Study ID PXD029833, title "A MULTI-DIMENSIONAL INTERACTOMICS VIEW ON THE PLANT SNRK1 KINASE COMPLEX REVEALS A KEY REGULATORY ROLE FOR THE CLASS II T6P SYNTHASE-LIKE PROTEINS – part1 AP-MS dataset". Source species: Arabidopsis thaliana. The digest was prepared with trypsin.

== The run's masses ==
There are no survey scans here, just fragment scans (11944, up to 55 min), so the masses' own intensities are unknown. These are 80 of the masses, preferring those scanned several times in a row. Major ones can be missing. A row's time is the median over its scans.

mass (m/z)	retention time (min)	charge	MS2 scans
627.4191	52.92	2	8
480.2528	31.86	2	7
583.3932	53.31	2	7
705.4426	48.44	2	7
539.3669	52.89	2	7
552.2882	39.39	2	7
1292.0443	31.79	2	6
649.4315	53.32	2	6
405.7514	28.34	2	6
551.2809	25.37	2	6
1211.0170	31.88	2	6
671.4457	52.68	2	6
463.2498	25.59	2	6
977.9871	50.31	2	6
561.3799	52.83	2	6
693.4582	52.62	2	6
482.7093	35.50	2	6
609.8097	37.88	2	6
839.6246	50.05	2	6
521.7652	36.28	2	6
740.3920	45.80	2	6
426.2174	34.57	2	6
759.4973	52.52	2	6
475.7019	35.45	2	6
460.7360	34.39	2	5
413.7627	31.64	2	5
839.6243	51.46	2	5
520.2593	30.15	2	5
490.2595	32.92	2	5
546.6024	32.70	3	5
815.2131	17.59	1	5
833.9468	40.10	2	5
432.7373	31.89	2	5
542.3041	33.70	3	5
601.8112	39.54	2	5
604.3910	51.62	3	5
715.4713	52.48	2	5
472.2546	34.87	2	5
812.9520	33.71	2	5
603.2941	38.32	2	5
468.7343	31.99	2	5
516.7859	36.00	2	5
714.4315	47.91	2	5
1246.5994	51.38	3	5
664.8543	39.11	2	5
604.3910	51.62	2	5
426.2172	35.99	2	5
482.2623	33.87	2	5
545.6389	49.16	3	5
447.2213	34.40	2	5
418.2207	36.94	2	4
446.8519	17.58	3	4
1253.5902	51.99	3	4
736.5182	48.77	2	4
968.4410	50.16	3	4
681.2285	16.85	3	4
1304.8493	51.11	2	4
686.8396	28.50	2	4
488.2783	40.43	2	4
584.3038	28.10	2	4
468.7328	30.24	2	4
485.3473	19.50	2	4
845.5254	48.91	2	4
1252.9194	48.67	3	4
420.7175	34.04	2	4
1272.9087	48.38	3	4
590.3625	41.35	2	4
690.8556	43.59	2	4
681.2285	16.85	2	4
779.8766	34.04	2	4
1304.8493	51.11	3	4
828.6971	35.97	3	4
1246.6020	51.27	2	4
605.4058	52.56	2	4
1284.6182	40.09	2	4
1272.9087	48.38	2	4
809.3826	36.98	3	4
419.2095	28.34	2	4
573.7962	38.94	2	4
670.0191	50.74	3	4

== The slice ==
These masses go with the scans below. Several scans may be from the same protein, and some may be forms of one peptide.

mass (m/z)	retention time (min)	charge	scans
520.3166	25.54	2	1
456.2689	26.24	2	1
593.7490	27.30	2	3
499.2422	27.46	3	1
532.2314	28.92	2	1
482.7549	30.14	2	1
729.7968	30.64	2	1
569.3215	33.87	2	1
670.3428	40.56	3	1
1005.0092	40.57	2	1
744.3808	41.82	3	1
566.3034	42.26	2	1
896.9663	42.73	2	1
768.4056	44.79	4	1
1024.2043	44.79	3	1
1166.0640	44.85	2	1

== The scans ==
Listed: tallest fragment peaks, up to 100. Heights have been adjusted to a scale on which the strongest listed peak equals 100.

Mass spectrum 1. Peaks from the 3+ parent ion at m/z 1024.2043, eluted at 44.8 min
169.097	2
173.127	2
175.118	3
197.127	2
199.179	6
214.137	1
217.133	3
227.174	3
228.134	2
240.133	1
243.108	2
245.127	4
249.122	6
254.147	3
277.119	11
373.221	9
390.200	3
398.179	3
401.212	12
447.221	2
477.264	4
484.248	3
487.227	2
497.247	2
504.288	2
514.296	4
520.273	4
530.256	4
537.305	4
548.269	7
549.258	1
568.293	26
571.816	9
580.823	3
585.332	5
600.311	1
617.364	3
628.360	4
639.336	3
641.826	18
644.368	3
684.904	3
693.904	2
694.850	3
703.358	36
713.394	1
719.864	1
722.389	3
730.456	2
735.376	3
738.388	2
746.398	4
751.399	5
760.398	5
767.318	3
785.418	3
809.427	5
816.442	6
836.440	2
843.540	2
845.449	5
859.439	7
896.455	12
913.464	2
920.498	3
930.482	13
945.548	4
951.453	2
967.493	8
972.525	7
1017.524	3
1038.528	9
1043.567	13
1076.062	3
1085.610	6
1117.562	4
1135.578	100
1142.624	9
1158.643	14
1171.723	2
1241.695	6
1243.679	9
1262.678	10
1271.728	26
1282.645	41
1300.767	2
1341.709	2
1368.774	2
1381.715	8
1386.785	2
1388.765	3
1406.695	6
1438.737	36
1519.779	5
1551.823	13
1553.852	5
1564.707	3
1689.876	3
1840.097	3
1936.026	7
Ion assignments:
| m/z | ion |
|---|---|
| 169.10 | internal PA |
| 175.12 | y1 |
| 199.18 | internal LL-CO |
| 217.13 | internal PF-CO |
| 227.17 | internal LL |
| 240.13 | internal PAA |
| 243.11 | internal NQ |
| 245.13 | internal PF |
| 249.12 | a2 |
| 277.12 | b2 |
| 373.22 | internal PFK |
| 390.20 | b3 |
| 401.21 | y3 |
| 447.22 | b4 |
| 484.25 | y9^2+ |
| 487.23 | internal PFNQ |
| 514.30 | y4 |
| 520.27 | a5 |
| 530.26 | b5-H2O |
| 548.27 | b5 |
| 568.29 | y11^2+ |
| 585.33 | y5 |
| 600.31 | internal PFNQL |
| 641.83 | y12^2+ |
| 694.85 | b12-H2O^2+ |
| 713.39 | internal PFNQLL |
| 722.39 | y6 |
| 751.40 | b13-H2O^2+ |
| 760.40 | b13^2+ |
| 809.43 | y7 |
| 836.44 | b15-H2O^2+ |
| 845.45 | b15^2+ |
| 896.46 | y8 |
| 967.49 | y9 |
| 1038.53 | y10 |
| 1076.06 | y20^2+ |
| 1117.56 | y11-H2O |
| 1135.58 | y11 |
| 1282.65 | y12 |
| 1381.72 | y13 |
| 1406.70 | b12 |
| 1438.74 | y14 |
| 1519.78 | b13 |
| 1551.82 | y15 |
| 1689.88 | b15 |
| 1936.03 | b17 |
Best match: FELGTPFKPFNQLLGVFPAASSHALPER (prob. 0.99)

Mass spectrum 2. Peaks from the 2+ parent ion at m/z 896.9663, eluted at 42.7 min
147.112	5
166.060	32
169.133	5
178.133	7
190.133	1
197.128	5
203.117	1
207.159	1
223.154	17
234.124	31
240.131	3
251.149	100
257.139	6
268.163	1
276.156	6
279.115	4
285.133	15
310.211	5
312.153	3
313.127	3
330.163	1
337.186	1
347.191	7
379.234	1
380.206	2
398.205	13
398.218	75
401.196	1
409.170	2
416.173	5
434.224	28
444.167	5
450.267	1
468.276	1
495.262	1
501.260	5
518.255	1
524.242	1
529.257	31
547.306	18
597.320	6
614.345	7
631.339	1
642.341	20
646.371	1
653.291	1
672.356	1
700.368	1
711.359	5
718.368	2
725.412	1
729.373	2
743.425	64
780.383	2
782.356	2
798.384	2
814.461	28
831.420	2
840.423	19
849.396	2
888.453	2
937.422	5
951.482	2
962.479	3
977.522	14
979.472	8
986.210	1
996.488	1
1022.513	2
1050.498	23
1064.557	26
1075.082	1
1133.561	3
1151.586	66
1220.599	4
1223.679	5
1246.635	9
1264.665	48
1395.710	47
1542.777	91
Ion assignments:
| m/z | ion |
|---|---|
| 147.11 | y1 |
| 169.13 | internal PV-CO |
| 197.13 | internal PV |
| 223.15 | a2 |
| 251.15 | b2 |
| 257.14 | internal HF-CO |
| 268.16 | internal APV |
| 276.16 | y2 |
| 279.12 | internal FM |
| 285.13 | internal HF |
| 310.21 | internal PVI |
| 330.16 | y3-NH3 |
| 347.19 | y3 |
| 380.21 | b3-H2O |
| 398.22 | b3 |
| 409.17 | internal SSYA |
| 416.17 | internal HFM |
| 434.22 | y4 |
| 468.28 | internal PVISA |
| 501.26 | a4 |
| 529.26 | b4 |
| 547.31 | y5 |
| 597.32 | internal PVISAE |
| 614.35 | a5 |
| 642.34 | b5 |
| 646.37 | y6 |
| 711.36 | b6-H2O |
| 725.41 | y7-H2O |
| 729.37 | b6 |
| 743.43 | y7 |
| 798.38 | b7-H2O |
| 814.46 | y8 |
| 831.42 | y15-H2O^2+ |
| 840.42 | y15^2+ |
| 888.45 | p-NH3^2+ |
| 977.52 | y9 |
| 979.47 | b8 |
| 1022.51 | a9 |
| 1050.50 | b9 |
| 1064.56 | y10 |
| 1151.59 | y11 |
| 1246.64 | b11 |
| 1264.67 | y12 |
| 1395.71 | y13 |
| 1542.78 | y14 |
Best match: IHFMLSSYAPVISAEK (prob. 0.99)

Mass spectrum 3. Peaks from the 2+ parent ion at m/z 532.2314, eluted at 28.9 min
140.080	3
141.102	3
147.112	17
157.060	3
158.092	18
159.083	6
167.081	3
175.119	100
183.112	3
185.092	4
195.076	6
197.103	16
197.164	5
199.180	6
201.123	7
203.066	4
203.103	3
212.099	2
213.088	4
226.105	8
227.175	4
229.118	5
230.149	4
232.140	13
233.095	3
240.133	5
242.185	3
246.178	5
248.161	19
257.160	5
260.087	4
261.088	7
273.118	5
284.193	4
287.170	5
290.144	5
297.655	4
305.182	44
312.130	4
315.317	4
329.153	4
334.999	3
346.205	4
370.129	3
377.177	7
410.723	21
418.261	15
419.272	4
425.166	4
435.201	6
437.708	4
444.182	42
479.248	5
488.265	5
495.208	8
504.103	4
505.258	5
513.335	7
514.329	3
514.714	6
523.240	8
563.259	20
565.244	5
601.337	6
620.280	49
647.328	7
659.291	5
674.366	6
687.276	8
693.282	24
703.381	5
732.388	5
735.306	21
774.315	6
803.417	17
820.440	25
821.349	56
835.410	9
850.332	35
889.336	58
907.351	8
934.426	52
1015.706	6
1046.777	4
Ion assignments:
| m/z | ion |
|---|---|
| 158.09 | y1-NH3 |
| 175.12 | y1 |
| 197.10 | b2-NH3 |
| 203.07 | internal SD |
| 273.12 | y2-NH3 |
| 290.14 | y2 |
| 312.13 | b3-NH3 |
| 329.15 | b3 |
| 377.18 | y3 |
| 444.18 | b4 |
| 495.21 | y8-NH3^2+ |
| 563.26 | y4 |
| 620.28 | y5 |
| 659.29 | a6 |
| 687.28 | b6 |
| 735.31 | y6 |
| 774.32 | b7 |
| 850.33 | y7 |
| 889.34 | b8 |
Best match: GRDDGWSDR (prob. 0.99)

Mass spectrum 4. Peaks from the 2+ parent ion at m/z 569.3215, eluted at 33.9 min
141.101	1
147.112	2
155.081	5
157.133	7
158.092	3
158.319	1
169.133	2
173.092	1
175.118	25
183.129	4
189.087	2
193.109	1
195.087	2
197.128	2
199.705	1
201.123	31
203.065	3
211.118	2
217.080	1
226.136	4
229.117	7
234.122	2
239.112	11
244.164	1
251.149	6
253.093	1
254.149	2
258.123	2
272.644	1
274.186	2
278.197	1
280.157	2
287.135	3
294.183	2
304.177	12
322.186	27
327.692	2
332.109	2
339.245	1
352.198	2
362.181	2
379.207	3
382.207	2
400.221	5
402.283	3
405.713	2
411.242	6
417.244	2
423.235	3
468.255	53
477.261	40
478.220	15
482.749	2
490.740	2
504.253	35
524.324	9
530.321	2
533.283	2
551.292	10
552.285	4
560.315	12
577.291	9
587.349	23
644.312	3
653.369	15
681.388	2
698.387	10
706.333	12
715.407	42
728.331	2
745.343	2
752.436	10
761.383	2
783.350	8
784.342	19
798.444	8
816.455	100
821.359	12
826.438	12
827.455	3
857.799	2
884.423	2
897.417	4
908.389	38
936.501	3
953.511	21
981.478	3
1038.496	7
Ion assignments:
| m/z | ion |
|---|---|
| 157.13 | a2 |
| 158.09 | y1-NH3 |
| 175.12 | y1 |
| 211.12 | internal HT-CO |
| 239.11 | internal HT |
| 251.15 | internal LH |
| 287.14 | y2-NH3 |
| 304.18 | b3-H2O |
| 322.19 | b3 |
| 352.20 | b7-H2O^2+ |
| 400.22 | y3-NH3 |
| 417.24 | y3 |
| 423.24 | b4 |
| 468.26 | y8-H2O^2+ |
| 477.26 | y8^2+ |
| 533.28 | b5-H2O |
| 551.29 | b5 |
| 560.32 | p-H2O^2+ |
| 587.35 | y5 |
| 698.39 | y6-NH3 |
| 715.41 | y6 |
| 798.44 | y7-H2O |
| 816.46 | y7 |
| 953.51 | y8 |
Best match: ALHTQGILER (prob. 0.99)
Probably mixed in: DLSDEVSTDR, 2+, precursor 568.76. Ions: b2 229.12, y5 577.29, y6 706.33, y7 821.36, y8 908.39

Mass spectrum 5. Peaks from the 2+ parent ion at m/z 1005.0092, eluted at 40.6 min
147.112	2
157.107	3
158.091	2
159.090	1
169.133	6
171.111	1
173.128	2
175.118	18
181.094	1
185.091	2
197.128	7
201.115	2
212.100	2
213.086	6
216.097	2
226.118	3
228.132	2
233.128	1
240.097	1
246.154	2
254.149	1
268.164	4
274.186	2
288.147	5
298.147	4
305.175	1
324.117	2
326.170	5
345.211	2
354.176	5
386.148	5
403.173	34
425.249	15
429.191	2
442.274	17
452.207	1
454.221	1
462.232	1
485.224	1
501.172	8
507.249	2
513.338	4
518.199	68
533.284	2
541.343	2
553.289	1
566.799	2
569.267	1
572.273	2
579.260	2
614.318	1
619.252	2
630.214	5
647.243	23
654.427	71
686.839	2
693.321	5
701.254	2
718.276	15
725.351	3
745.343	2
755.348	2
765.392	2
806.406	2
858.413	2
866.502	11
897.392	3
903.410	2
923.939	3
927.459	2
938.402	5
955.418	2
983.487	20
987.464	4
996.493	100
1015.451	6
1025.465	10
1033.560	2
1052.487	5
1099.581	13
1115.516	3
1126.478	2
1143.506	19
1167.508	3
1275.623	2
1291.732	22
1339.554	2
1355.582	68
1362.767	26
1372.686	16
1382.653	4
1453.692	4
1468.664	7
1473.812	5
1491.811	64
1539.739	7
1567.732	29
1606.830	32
Ion assignments:
| m/z | ion |
|---|---|
| 157.11 | y1-H2O |
| 158.09 | y1-NH3 |
| 169.13 | internal VP-CO |
| 171.11 | internal VA |
| 175.12 | y1 |
| 185.09 | internal PD-CO |
| 197.13 | internal VP |
| 213.09 | internal PD |
| 226.12 | internal QP |
| 228.13 | internal VQ |
| 246.15 | y2 |
| 268.16 | internal PVA |
| 288.15 | b2 |
| 326.17 | internal PDL |
| 386.15 | b3-NH3 |
| 403.17 | b3 |
| 425.25 | y4-NH3 |
| 442.27 | y4 |
| 501.17 | b4-NH3 |
| 518.20 | b4 |
| 541.34 | y5 |
| 630.21 | b5-NH3 |
| 647.24 | b5 |
| 654.43 | y6 |
| 701.25 | b6-NH3 |
| 718.28 | b6 |
| 866.50 | y8 |
| 996.49 | p-NH3^2+ |
| 1015.45 | b9 |
| 1115.52 | a10 |
| 1126.48 | b10-NH3 |
| 1143.51 | b10 |
| 1291.73 | y12 |
| 1355.58 | b12 |
| 1362.77 | y13 |
| 1468.66 | b13 |
| 1473.81 | y14-H2O |
| 1491.81 | y14 |
| 1539.74 | a14 |
| 1567.73 | b14 |
| 1606.83 | y15 |
Best match: RMDDEAPTVQPDLVPVAR (prob. 0.99)

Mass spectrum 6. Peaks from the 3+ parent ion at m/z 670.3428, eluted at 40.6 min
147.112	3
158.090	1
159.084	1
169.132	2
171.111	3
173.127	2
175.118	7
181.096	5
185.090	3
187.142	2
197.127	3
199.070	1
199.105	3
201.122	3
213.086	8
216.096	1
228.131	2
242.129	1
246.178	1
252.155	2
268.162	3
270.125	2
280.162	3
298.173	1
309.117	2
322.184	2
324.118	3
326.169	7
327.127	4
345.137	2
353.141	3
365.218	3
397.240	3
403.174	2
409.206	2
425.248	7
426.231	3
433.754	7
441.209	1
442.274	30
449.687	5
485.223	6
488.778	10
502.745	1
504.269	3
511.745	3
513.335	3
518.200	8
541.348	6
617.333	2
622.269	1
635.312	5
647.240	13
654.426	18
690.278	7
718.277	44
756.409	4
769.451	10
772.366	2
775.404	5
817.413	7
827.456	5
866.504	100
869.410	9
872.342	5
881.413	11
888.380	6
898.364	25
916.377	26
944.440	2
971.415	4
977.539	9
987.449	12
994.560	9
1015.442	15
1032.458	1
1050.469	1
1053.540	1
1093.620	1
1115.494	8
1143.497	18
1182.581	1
Same neutral mass as scan 5, at another charge and at about the same time. The peaks in common include that scan's b5, b6, b9, b10, y1, y4, y6 and y8.
Ion assignments:
| m/z | ion |
|---|---|
| 158.09 | y1-NH3 |
| 169.13 | internal VP-CO |
| 171.11 | internal VA |
| 173.13 | internal TV-CO |
| 175.12 | y1 |
| 181.10 | internal PT-H2O |
| 185.09 | internal PD-CO |
| 197.13 | internal VP |
| 199.11 | internal PT |
| 201.12 | internal TV |
| 213.09 | internal PD |
| 228.13 | internal VQ |
| 268.16 | internal PVA |
| 280.16 | internal PTV-H2O |
| 298.17 | internal PTV |
| 326.17 | internal PDL |
| 403.17 | b3 |
| 425.25 | y4-NH3 |
| 426.23 | internal PTVQ |
| 433.75 | y8^2+ |
| 442.27 | y4 |
| 449.69 | b8-H2O^2+ |
| 488.78 | y9-H2O^2+ |
| 518.20 | b4 |
| 647.24 | b5 |
| 654.43 | y6 |
| 718.28 | b6 |
| 769.45 | y7 |
| 866.50 | y8 |
| 888.38 | a8 |
| 898.36 | b8-H2O |
| 916.38 | b8 |
| 977.54 | y9-NH3 |
| 987.45 | a9 |
| 994.56 | y9 |
| 1015.44 | b9 |
| 1093.62 | y10 |
| 1143.50 | b10 |
Best match: RMDDEAPTVQPDLVPVAR (prob. 0.99)

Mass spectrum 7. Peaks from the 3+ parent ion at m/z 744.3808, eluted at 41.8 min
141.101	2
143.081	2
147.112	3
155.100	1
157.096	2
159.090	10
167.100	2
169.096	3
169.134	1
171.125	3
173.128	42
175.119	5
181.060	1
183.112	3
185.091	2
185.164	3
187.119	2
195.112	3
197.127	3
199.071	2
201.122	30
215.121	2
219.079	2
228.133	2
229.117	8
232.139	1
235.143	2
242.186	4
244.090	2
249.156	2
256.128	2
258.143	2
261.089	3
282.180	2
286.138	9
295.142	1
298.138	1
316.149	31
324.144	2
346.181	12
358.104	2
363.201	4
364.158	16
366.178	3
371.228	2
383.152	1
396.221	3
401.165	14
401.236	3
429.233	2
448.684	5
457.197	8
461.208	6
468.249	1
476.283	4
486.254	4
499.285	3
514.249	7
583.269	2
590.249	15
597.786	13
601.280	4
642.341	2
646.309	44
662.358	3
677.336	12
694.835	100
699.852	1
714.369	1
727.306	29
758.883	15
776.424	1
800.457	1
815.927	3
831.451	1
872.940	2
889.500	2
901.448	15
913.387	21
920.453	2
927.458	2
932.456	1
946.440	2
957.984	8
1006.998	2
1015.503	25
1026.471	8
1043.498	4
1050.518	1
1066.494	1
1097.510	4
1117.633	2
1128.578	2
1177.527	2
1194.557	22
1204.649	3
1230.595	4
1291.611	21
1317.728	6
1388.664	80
Ion assignments:
| m/z | ion |
|---|---|
| 141.10 | internal PA-CO |
| 159.09 | imm. W |
| 169.10 | internal PA |
| 173.13 | a2 |
| 175.12 | y1 |
| 183.11 | b2-H2O |
| 195.11 | internal PP |
| 201.12 | b2 |
| 229.12 | internal DI |
| 232.14 | y2 |
| 242.19 | internal LK |
| 282.18 | internal PAL |
| 286.14 | internal DIG |
| 298.14 | b3-H2O |
| 316.15 | b3 |
| 324.14 | internal WH |
| 346.18 | y3 |
| 363.20 | internal PPPA |
| 364.16 | y6^2+ |
| 401.17 | internal DIGD |
| 401.24 | a4 |
| 429.23 | b4 |
| 448.68 | y7-NH3^2+ |
| 457.20 | y7^2+ |
| 461.21 | y4 |
| 476.28 | internal PPPAL |
| 486.25 | b5 |
| 583.27 | b6-H2O |
| 590.25 | y5 |
| 597.79 | y10^2+ |
| 601.28 | b6 |
| 646.31 | y11^2+ |
| 662.36 | internal PPPALW |
| 677.34 | y18^3+ |
| 694.84 | y12^2+ |
| 714.37 | b7 |
| 727.31 | y6 |
| 758.88 | y13^2+ |
| 872.94 | y15^2+ |
| 901.45 | y16^2+ |
| 913.39 | y7 |
| 957.98 | y17^2+ |
| 1007.00 | y18-NH3^2+ |
| 1015.50 | y18^2+ |
| 1026.47 | y8 |
| 1097.51 | y9 |
| 1177.53 | y10-NH3 |
| 1194.56 | y10 |
| 1204.65 | b12 |
| 1291.61 | y11 |
| 1317.73 | b13 |
| 1388.66 | y12 |
Best match: TVDIGDLKPPPALWHEDNGR picked at isotope +1 (prob. 0.99)

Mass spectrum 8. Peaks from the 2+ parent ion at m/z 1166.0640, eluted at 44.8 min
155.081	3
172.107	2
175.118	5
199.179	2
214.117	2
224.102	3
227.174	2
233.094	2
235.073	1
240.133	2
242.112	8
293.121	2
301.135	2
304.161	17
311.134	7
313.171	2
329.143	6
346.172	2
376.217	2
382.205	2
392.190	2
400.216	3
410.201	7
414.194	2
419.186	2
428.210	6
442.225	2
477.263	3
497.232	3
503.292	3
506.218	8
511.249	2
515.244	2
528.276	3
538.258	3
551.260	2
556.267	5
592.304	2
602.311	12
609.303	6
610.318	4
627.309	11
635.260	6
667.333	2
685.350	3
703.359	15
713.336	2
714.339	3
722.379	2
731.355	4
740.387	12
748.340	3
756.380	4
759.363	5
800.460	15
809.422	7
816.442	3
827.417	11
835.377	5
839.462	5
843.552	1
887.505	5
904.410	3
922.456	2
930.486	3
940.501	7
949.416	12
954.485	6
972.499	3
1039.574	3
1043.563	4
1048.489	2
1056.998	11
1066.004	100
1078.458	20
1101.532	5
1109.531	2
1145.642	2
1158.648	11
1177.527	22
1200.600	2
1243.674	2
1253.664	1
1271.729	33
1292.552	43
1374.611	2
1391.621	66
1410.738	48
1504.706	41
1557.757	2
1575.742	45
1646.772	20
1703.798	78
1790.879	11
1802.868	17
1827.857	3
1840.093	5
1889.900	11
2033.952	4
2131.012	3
Ion assignments:
| m/z | ion |
|---|---|
| 155.08 | internal PG |
| 175.12 | y1 |
| 224.10 | internal SPG-H2O |
| 242.11 | internal SPG |
| 304.16 | y2 |
| 329.14 | internal SPGS |
| 419.19 | y3 |
| 428.21 | internal PGSSV |
| 442.23 | b5 |
| 506.22 | y4 |
| 511.25 | b6-H2O |
| 610.32 | b7-H2O |
| 635.26 | y5 |
| 667.33 | b8-H2O |
| 685.35 | b8 |
| 748.34 | y6 |
| 756.38 | b9 |
| 827.42 | b10 |
| 835.38 | y7 |
| 940.50 | b11 |
| 949.42 | y8 |
| 1039.57 | b12 |
| 1057.00 | y21-H2O^2+ |
| 1066.00 | y21^2+ |
| 1078.46 | y9 |
| 1109.53 | y22^2+ |
| 1177.53 | y10 |
| 1253.66 | b14 |
| 1292.55 | y11 |
| 1391.62 | y12 |
| 1504.71 | y13 |
| 1575.74 | y14 |
| 1646.77 | y15 |
| 1703.80 | y16 |
| 1802.87 | y17 |
| 1889.90 | y18 |
| 2033.95 | y20 |
| 2131.01 | y21 |
Best match: LSPGSSVGAAIVDVENSLESDER (prob. 0.99)

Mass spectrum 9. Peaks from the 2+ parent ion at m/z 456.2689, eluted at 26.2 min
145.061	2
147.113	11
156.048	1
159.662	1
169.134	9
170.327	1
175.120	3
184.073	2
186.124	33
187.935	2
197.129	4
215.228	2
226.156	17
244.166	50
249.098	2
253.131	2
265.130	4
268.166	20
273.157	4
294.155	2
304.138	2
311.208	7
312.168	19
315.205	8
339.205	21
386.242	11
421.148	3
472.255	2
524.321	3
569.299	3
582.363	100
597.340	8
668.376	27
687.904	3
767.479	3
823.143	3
Ion assignments:
| m/z | ion |
|---|---|
| 145.06 | b2 |
| 147.11 | y1 |
| 169.13 | internal PV-CO |
| 184.07 | b3-H2O |
| 186.12 | internal GK |
| 197.13 | internal PV |
| 226.16 | y2-H2O |
| 244.17 | y2 |
| 268.17 | internal PVA |
| 273.16 | internal SGK |
| 312.17 | b4-H2O |
| 315.21 | y3 |
| 339.21 | internal PVAA |
| 386.24 | y4 |
| 582.36 | y6 |
| 597.34 | b7 |
| 668.38 | b8 |
| 767.48 | y8 |
Best match: GSGKPVAAPK (prob. 0.99)

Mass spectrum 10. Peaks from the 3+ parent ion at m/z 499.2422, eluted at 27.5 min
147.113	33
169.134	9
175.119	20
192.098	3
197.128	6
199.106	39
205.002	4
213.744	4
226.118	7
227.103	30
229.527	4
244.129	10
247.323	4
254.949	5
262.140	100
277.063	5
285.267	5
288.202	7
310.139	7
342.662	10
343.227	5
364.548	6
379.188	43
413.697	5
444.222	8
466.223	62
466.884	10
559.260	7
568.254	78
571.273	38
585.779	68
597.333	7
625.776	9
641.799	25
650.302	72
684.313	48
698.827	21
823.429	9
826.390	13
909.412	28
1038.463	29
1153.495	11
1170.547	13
Ion assignments:
| m/z | ion |
|---|---|
| 147.11 | y1 |
| 169.13 | a2 |
| 197.13 | b2 |
| 199.11 | internal PE-CO |
| 227.10 | internal PE |
| 244.13 | y2-H2O |
| 262.14 | y2 |
| 310.14 | internal PPD |
| 466.22 | y13^3+ |
| 571.27 | y5 |
| 585.78 | y11^2+ |
| 650.30 | y12^2+ |
| 698.83 | y13^2+ |
| 1170.55 | y11 |
Best match: VPEGGNNTRPPDDK (prob. 0.90)

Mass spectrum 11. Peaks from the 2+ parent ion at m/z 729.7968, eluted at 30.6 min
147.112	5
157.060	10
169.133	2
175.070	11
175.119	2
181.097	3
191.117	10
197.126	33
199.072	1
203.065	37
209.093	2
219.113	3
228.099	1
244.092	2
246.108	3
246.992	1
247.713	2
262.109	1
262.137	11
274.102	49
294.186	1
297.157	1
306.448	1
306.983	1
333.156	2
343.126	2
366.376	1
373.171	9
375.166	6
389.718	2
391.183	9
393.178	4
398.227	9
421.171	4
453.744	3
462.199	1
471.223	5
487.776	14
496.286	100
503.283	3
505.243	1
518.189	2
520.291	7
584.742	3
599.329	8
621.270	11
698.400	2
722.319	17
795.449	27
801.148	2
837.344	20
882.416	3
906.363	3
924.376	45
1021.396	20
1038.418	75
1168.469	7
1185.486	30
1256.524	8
Ion assignments:
| m/z | ion |
|---|---|
| 147.11 | y1 |
| 175.07 | a2 |
| 191.12 | internal AF-CO |
| 203.07 | b2 |
| 219.11 | internal AF |
| 246.11 | a3 |
| 262.14 | y2 |
| 274.10 | b3 |
| 333.16 | internal AFN |
| 373.17 | y3-H2O |
| 391.18 | y3 |
| 393.18 | a4 |
| 421.17 | b4 |
| 518.19 | b5-NH3 |
| 621.27 | y5 |
| 722.32 | y6 |
| 837.34 | y7 |
| 906.36 | y8-H2O |
| 924.38 | y8 |
| 1021.40 | y9-NH3 |
| 1038.42 | y9 |
| 1168.47 | y10-NH3 |
| 1185.49 | y10 |
| 1256.52 | y11 |
Best match: SDAFNSDTTEEDK (prob. 0.99)

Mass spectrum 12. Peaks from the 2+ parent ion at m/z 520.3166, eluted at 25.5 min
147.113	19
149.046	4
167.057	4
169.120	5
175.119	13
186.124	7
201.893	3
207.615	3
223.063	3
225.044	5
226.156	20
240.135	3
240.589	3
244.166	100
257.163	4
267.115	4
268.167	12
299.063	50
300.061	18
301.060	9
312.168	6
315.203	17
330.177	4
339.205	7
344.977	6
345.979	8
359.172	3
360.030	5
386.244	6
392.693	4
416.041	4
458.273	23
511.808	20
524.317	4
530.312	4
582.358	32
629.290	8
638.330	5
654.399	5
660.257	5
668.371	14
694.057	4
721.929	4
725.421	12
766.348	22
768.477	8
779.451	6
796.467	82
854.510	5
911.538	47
Compared with scan 9, this peptide measures about 128.10 Da heavier. The peaks in common include that scan's y1, y2, y3, y4 and y6. Shifted by that mass: that scan's b7 to 725.42 (b8 here), b8 to 796.47 (b9 here).
Ion assignments:
| m/z | ion |
|---|---|
| 147.11 | y1 |
| 186.12 | b2 |
| 226.16 | y2-H2O |
| 240.14 | internal AAP |
| 244.17 | y2 |
| 268.17 | internal PVA |
| 312.17 | b4-H2O |
| 315.20 | y3 |
| 330.18 | b4 |
| 339.21 | internal PVAA |
| 386.24 | y4 |
| 458.27 | b5 |
| 511.81 | p-NH3^2+ |
| 582.36 | y6 |
| 654.40 | b7 |
| 725.42 | b8 |
| 768.48 | a9 |
| 779.45 | b9-NH3 |
| 796.47 | b9 |
| 854.51 | y9 |
| 911.54 | y10 |
Best match: KGSGKPVAAPK (prob. 0.99)

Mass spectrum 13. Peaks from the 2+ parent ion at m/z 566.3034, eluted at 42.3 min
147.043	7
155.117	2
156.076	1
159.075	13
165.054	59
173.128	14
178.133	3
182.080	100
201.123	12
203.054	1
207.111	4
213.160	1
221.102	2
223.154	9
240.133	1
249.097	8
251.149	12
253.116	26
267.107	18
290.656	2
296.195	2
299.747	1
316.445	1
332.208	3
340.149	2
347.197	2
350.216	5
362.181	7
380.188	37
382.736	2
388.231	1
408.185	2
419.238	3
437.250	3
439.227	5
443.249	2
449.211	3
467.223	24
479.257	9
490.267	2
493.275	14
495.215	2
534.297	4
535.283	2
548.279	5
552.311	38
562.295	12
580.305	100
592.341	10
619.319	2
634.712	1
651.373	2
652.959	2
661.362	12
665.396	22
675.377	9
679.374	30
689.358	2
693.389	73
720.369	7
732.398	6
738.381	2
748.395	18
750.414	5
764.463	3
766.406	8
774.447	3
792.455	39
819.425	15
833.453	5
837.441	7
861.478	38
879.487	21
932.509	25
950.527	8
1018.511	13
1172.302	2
Ion assignments: none
Best match: unidentified

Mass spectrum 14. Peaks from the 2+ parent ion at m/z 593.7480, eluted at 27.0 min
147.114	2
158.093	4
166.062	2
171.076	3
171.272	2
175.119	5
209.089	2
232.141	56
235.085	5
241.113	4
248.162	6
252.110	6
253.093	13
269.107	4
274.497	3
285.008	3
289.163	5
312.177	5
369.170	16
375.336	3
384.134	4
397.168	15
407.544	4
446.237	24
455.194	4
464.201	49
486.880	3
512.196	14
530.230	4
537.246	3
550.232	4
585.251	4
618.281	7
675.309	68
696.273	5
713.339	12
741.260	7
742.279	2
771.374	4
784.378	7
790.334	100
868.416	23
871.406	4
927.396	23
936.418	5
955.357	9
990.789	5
Ion assignments: none
Best match: unidentified

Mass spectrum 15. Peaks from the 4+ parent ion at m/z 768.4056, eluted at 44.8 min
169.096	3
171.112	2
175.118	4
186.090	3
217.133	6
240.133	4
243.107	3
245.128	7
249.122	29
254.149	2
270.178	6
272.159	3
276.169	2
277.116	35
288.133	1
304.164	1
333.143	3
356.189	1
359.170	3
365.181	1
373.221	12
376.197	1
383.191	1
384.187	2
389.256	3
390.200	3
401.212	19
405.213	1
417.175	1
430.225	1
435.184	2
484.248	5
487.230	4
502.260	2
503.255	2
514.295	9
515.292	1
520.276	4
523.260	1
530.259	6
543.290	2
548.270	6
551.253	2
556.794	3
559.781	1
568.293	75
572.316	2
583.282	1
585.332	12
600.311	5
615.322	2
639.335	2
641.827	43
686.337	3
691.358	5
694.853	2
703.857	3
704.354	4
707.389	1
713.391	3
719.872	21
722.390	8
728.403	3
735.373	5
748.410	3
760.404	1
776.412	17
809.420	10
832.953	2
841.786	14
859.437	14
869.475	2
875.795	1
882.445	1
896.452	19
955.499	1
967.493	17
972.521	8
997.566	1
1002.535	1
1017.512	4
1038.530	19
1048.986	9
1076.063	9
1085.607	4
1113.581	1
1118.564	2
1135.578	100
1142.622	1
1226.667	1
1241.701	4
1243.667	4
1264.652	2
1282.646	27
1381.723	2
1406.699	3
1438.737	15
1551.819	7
The same neutral mass as scan 1, at another charge and at about the same time. Shared peaks include that scan's y11, y11^2+, y12, y12^2+, y13, y14, y15 and y20^2+.
Ion assignments:
| m/z | ion |
|---|---|
| 169.10 | internal PA |
| 171.11 | internal LG |
| 175.12 | y1 |
| 217.13 | internal PF-CO |
| 240.13 | internal PAA |
| 243.11 | internal NQ |
| 245.13 | internal PF |
| 249.12 | a2 |
| 254.15 | internal LGT-H2O |
| 270.18 | internal LGV |
| 272.16 | internal LGT |
| 276.17 | internal FK |
| 277.12 | b2 |
| 304.16 | y2 |
| 356.19 | internal NQL |
| 359.17 | internal PFN |
| 373.22 | internal PFK |
| 384.19 | y3-NH3 |
| 390.20 | b3 |
| 401.21 | y3 |
| 405.21 | y7^2+ |
| 484.25 | y9^2+ |
| 487.23 | internal PFNQ |
| 503.26 | internal FNQL |
| 514.30 | y4 |
| 520.28 | a5 |
| 530.26 | b5-H2O |
| 548.27 | b5 |
| 551.25 | internal PAASSH |
| 559.78 | y11-NH3^2+ |
| 568.29 | y11^2+ |
| 585.33 | y5 |
| 600.31 | internal PFNQL |
| 641.83 | y12^2+ |
| 691.36 | y13^2+ |
| 694.85 | b12-H2O^2+ |
| 703.86 | b12^2+ |
| 704.35 | b12^2+ isotope |
| 713.39 | internal PFNQLL |
| 719.87 | y14^2+ |
| 722.39 | y6 |
| 760.40 | b13^2+ |
| 776.41 | y15^2+ |
| 809.42 | y7 |
| 832.95 | y16^2+ |
| 841.79 | y23^3+ |
| 896.45 | y8 |
| 967.49 | y9 |
| 1038.53 | y10 |
| 1076.06 | y20^2+ |
| 1118.56 | y11-NH3 |
| 1135.58 | y11 |
| 1282.65 | y12 |
| 1381.72 | y13 |
| 1406.70 | b12 |
| 1438.74 | y14 |
| 1551.82 | y15 |
Best match: FELGTPFKPFNQLLGVFPAASSHALPER (prob. 0.99)

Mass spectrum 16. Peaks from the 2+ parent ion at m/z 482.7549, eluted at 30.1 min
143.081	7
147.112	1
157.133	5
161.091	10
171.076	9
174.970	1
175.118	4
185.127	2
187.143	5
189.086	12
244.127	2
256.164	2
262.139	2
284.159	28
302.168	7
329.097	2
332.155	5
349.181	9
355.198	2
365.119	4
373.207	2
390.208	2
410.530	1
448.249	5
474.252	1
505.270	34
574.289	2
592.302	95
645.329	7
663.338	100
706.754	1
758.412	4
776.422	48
Ion assignments:
| m/z | ion |
|---|---|
| 157.13 | internal LA-CO |
| 161.09 | a2 |
| 171.08 | b2-H2O |
| 175.12 | y1 |
| 185.13 | internal LA |
| 189.09 | b2 |
| 244.13 | internal SGV |
| 284.16 | b3-H2O |
| 302.17 | b3 |
| 332.16 | y3-NH3 |
| 349.18 | y3 |
| 355.20 | b4-H2O |
| 373.21 | b4 |
| 448.25 | y4 |
| 505.27 | y5 |
| 574.29 | y6-H2O |
| 592.30 | y6 |
| 645.33 | y7-H2O |
| 663.34 | y7 |
| 758.41 | y8-H2O |
| 776.42 | y8 |
Best match: STLASGVSSR (prob. 0.99)

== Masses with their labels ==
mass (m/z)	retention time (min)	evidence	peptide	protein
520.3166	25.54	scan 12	KGSGKPVAAPK	At5g26710
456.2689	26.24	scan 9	GSGKPVAAPK	At5g26710
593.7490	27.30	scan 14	unlabelled	-
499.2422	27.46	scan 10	VPEGGNNTRPPDDK	hypothetical protein (A0A7G2EYF9)
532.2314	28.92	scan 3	GRDDGWSDR	hypothetical protein (A0A7G2EYF9)
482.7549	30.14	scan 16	STLASGVSSR	-
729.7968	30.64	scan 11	SDAFNSDTTEEDK	XRN3
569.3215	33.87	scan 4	ALHTQGILER	At2g05830
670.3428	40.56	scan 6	RMDDEAPTVQPDLVPVAR	XRN3
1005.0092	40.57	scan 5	RMDDEAPTVQPDLVPVAR	XRN3
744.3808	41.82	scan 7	TVDIGDLKPPPALWHEDNGR picked at isotope +1	XRN3
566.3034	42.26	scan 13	unlabelled	-
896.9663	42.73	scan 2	IHFMLSSYAPVISAEK	TUBA2 (or a close relative)
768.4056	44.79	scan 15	FELGTPFKPFNQLLGVFPAASSHALPER	XRN3
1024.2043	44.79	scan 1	FELGTPFKPFNQLLGVFPAASSHALPER	XRN3
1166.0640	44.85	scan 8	LSPGSSVGAAIVDVENSLESDER	XRN3

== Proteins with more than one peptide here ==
- Scans 1, 5, 6, 7, 8, 11 and 15: 5 peptides of 5'-3' exoribonuclease 3 (XRN3, Q9FQ03). These scans cover residues 430-447, 478-500, 518-530, 609-636 and 807-826 of its 1020 residues.
- Scans 3 and 10: 2 peptides of hypothetical protein (AT9943_LOCUS15160, A0A7G2EYF9). These scans cover residues 172-180 and 910-923 of its 931 residues.
- Scans 9 and 12: 2 peptides of Glutamate--tRNA ligase, cytoplasmic (At5g26710, O82462). These scans cover residues 174-184 of its 719 residues.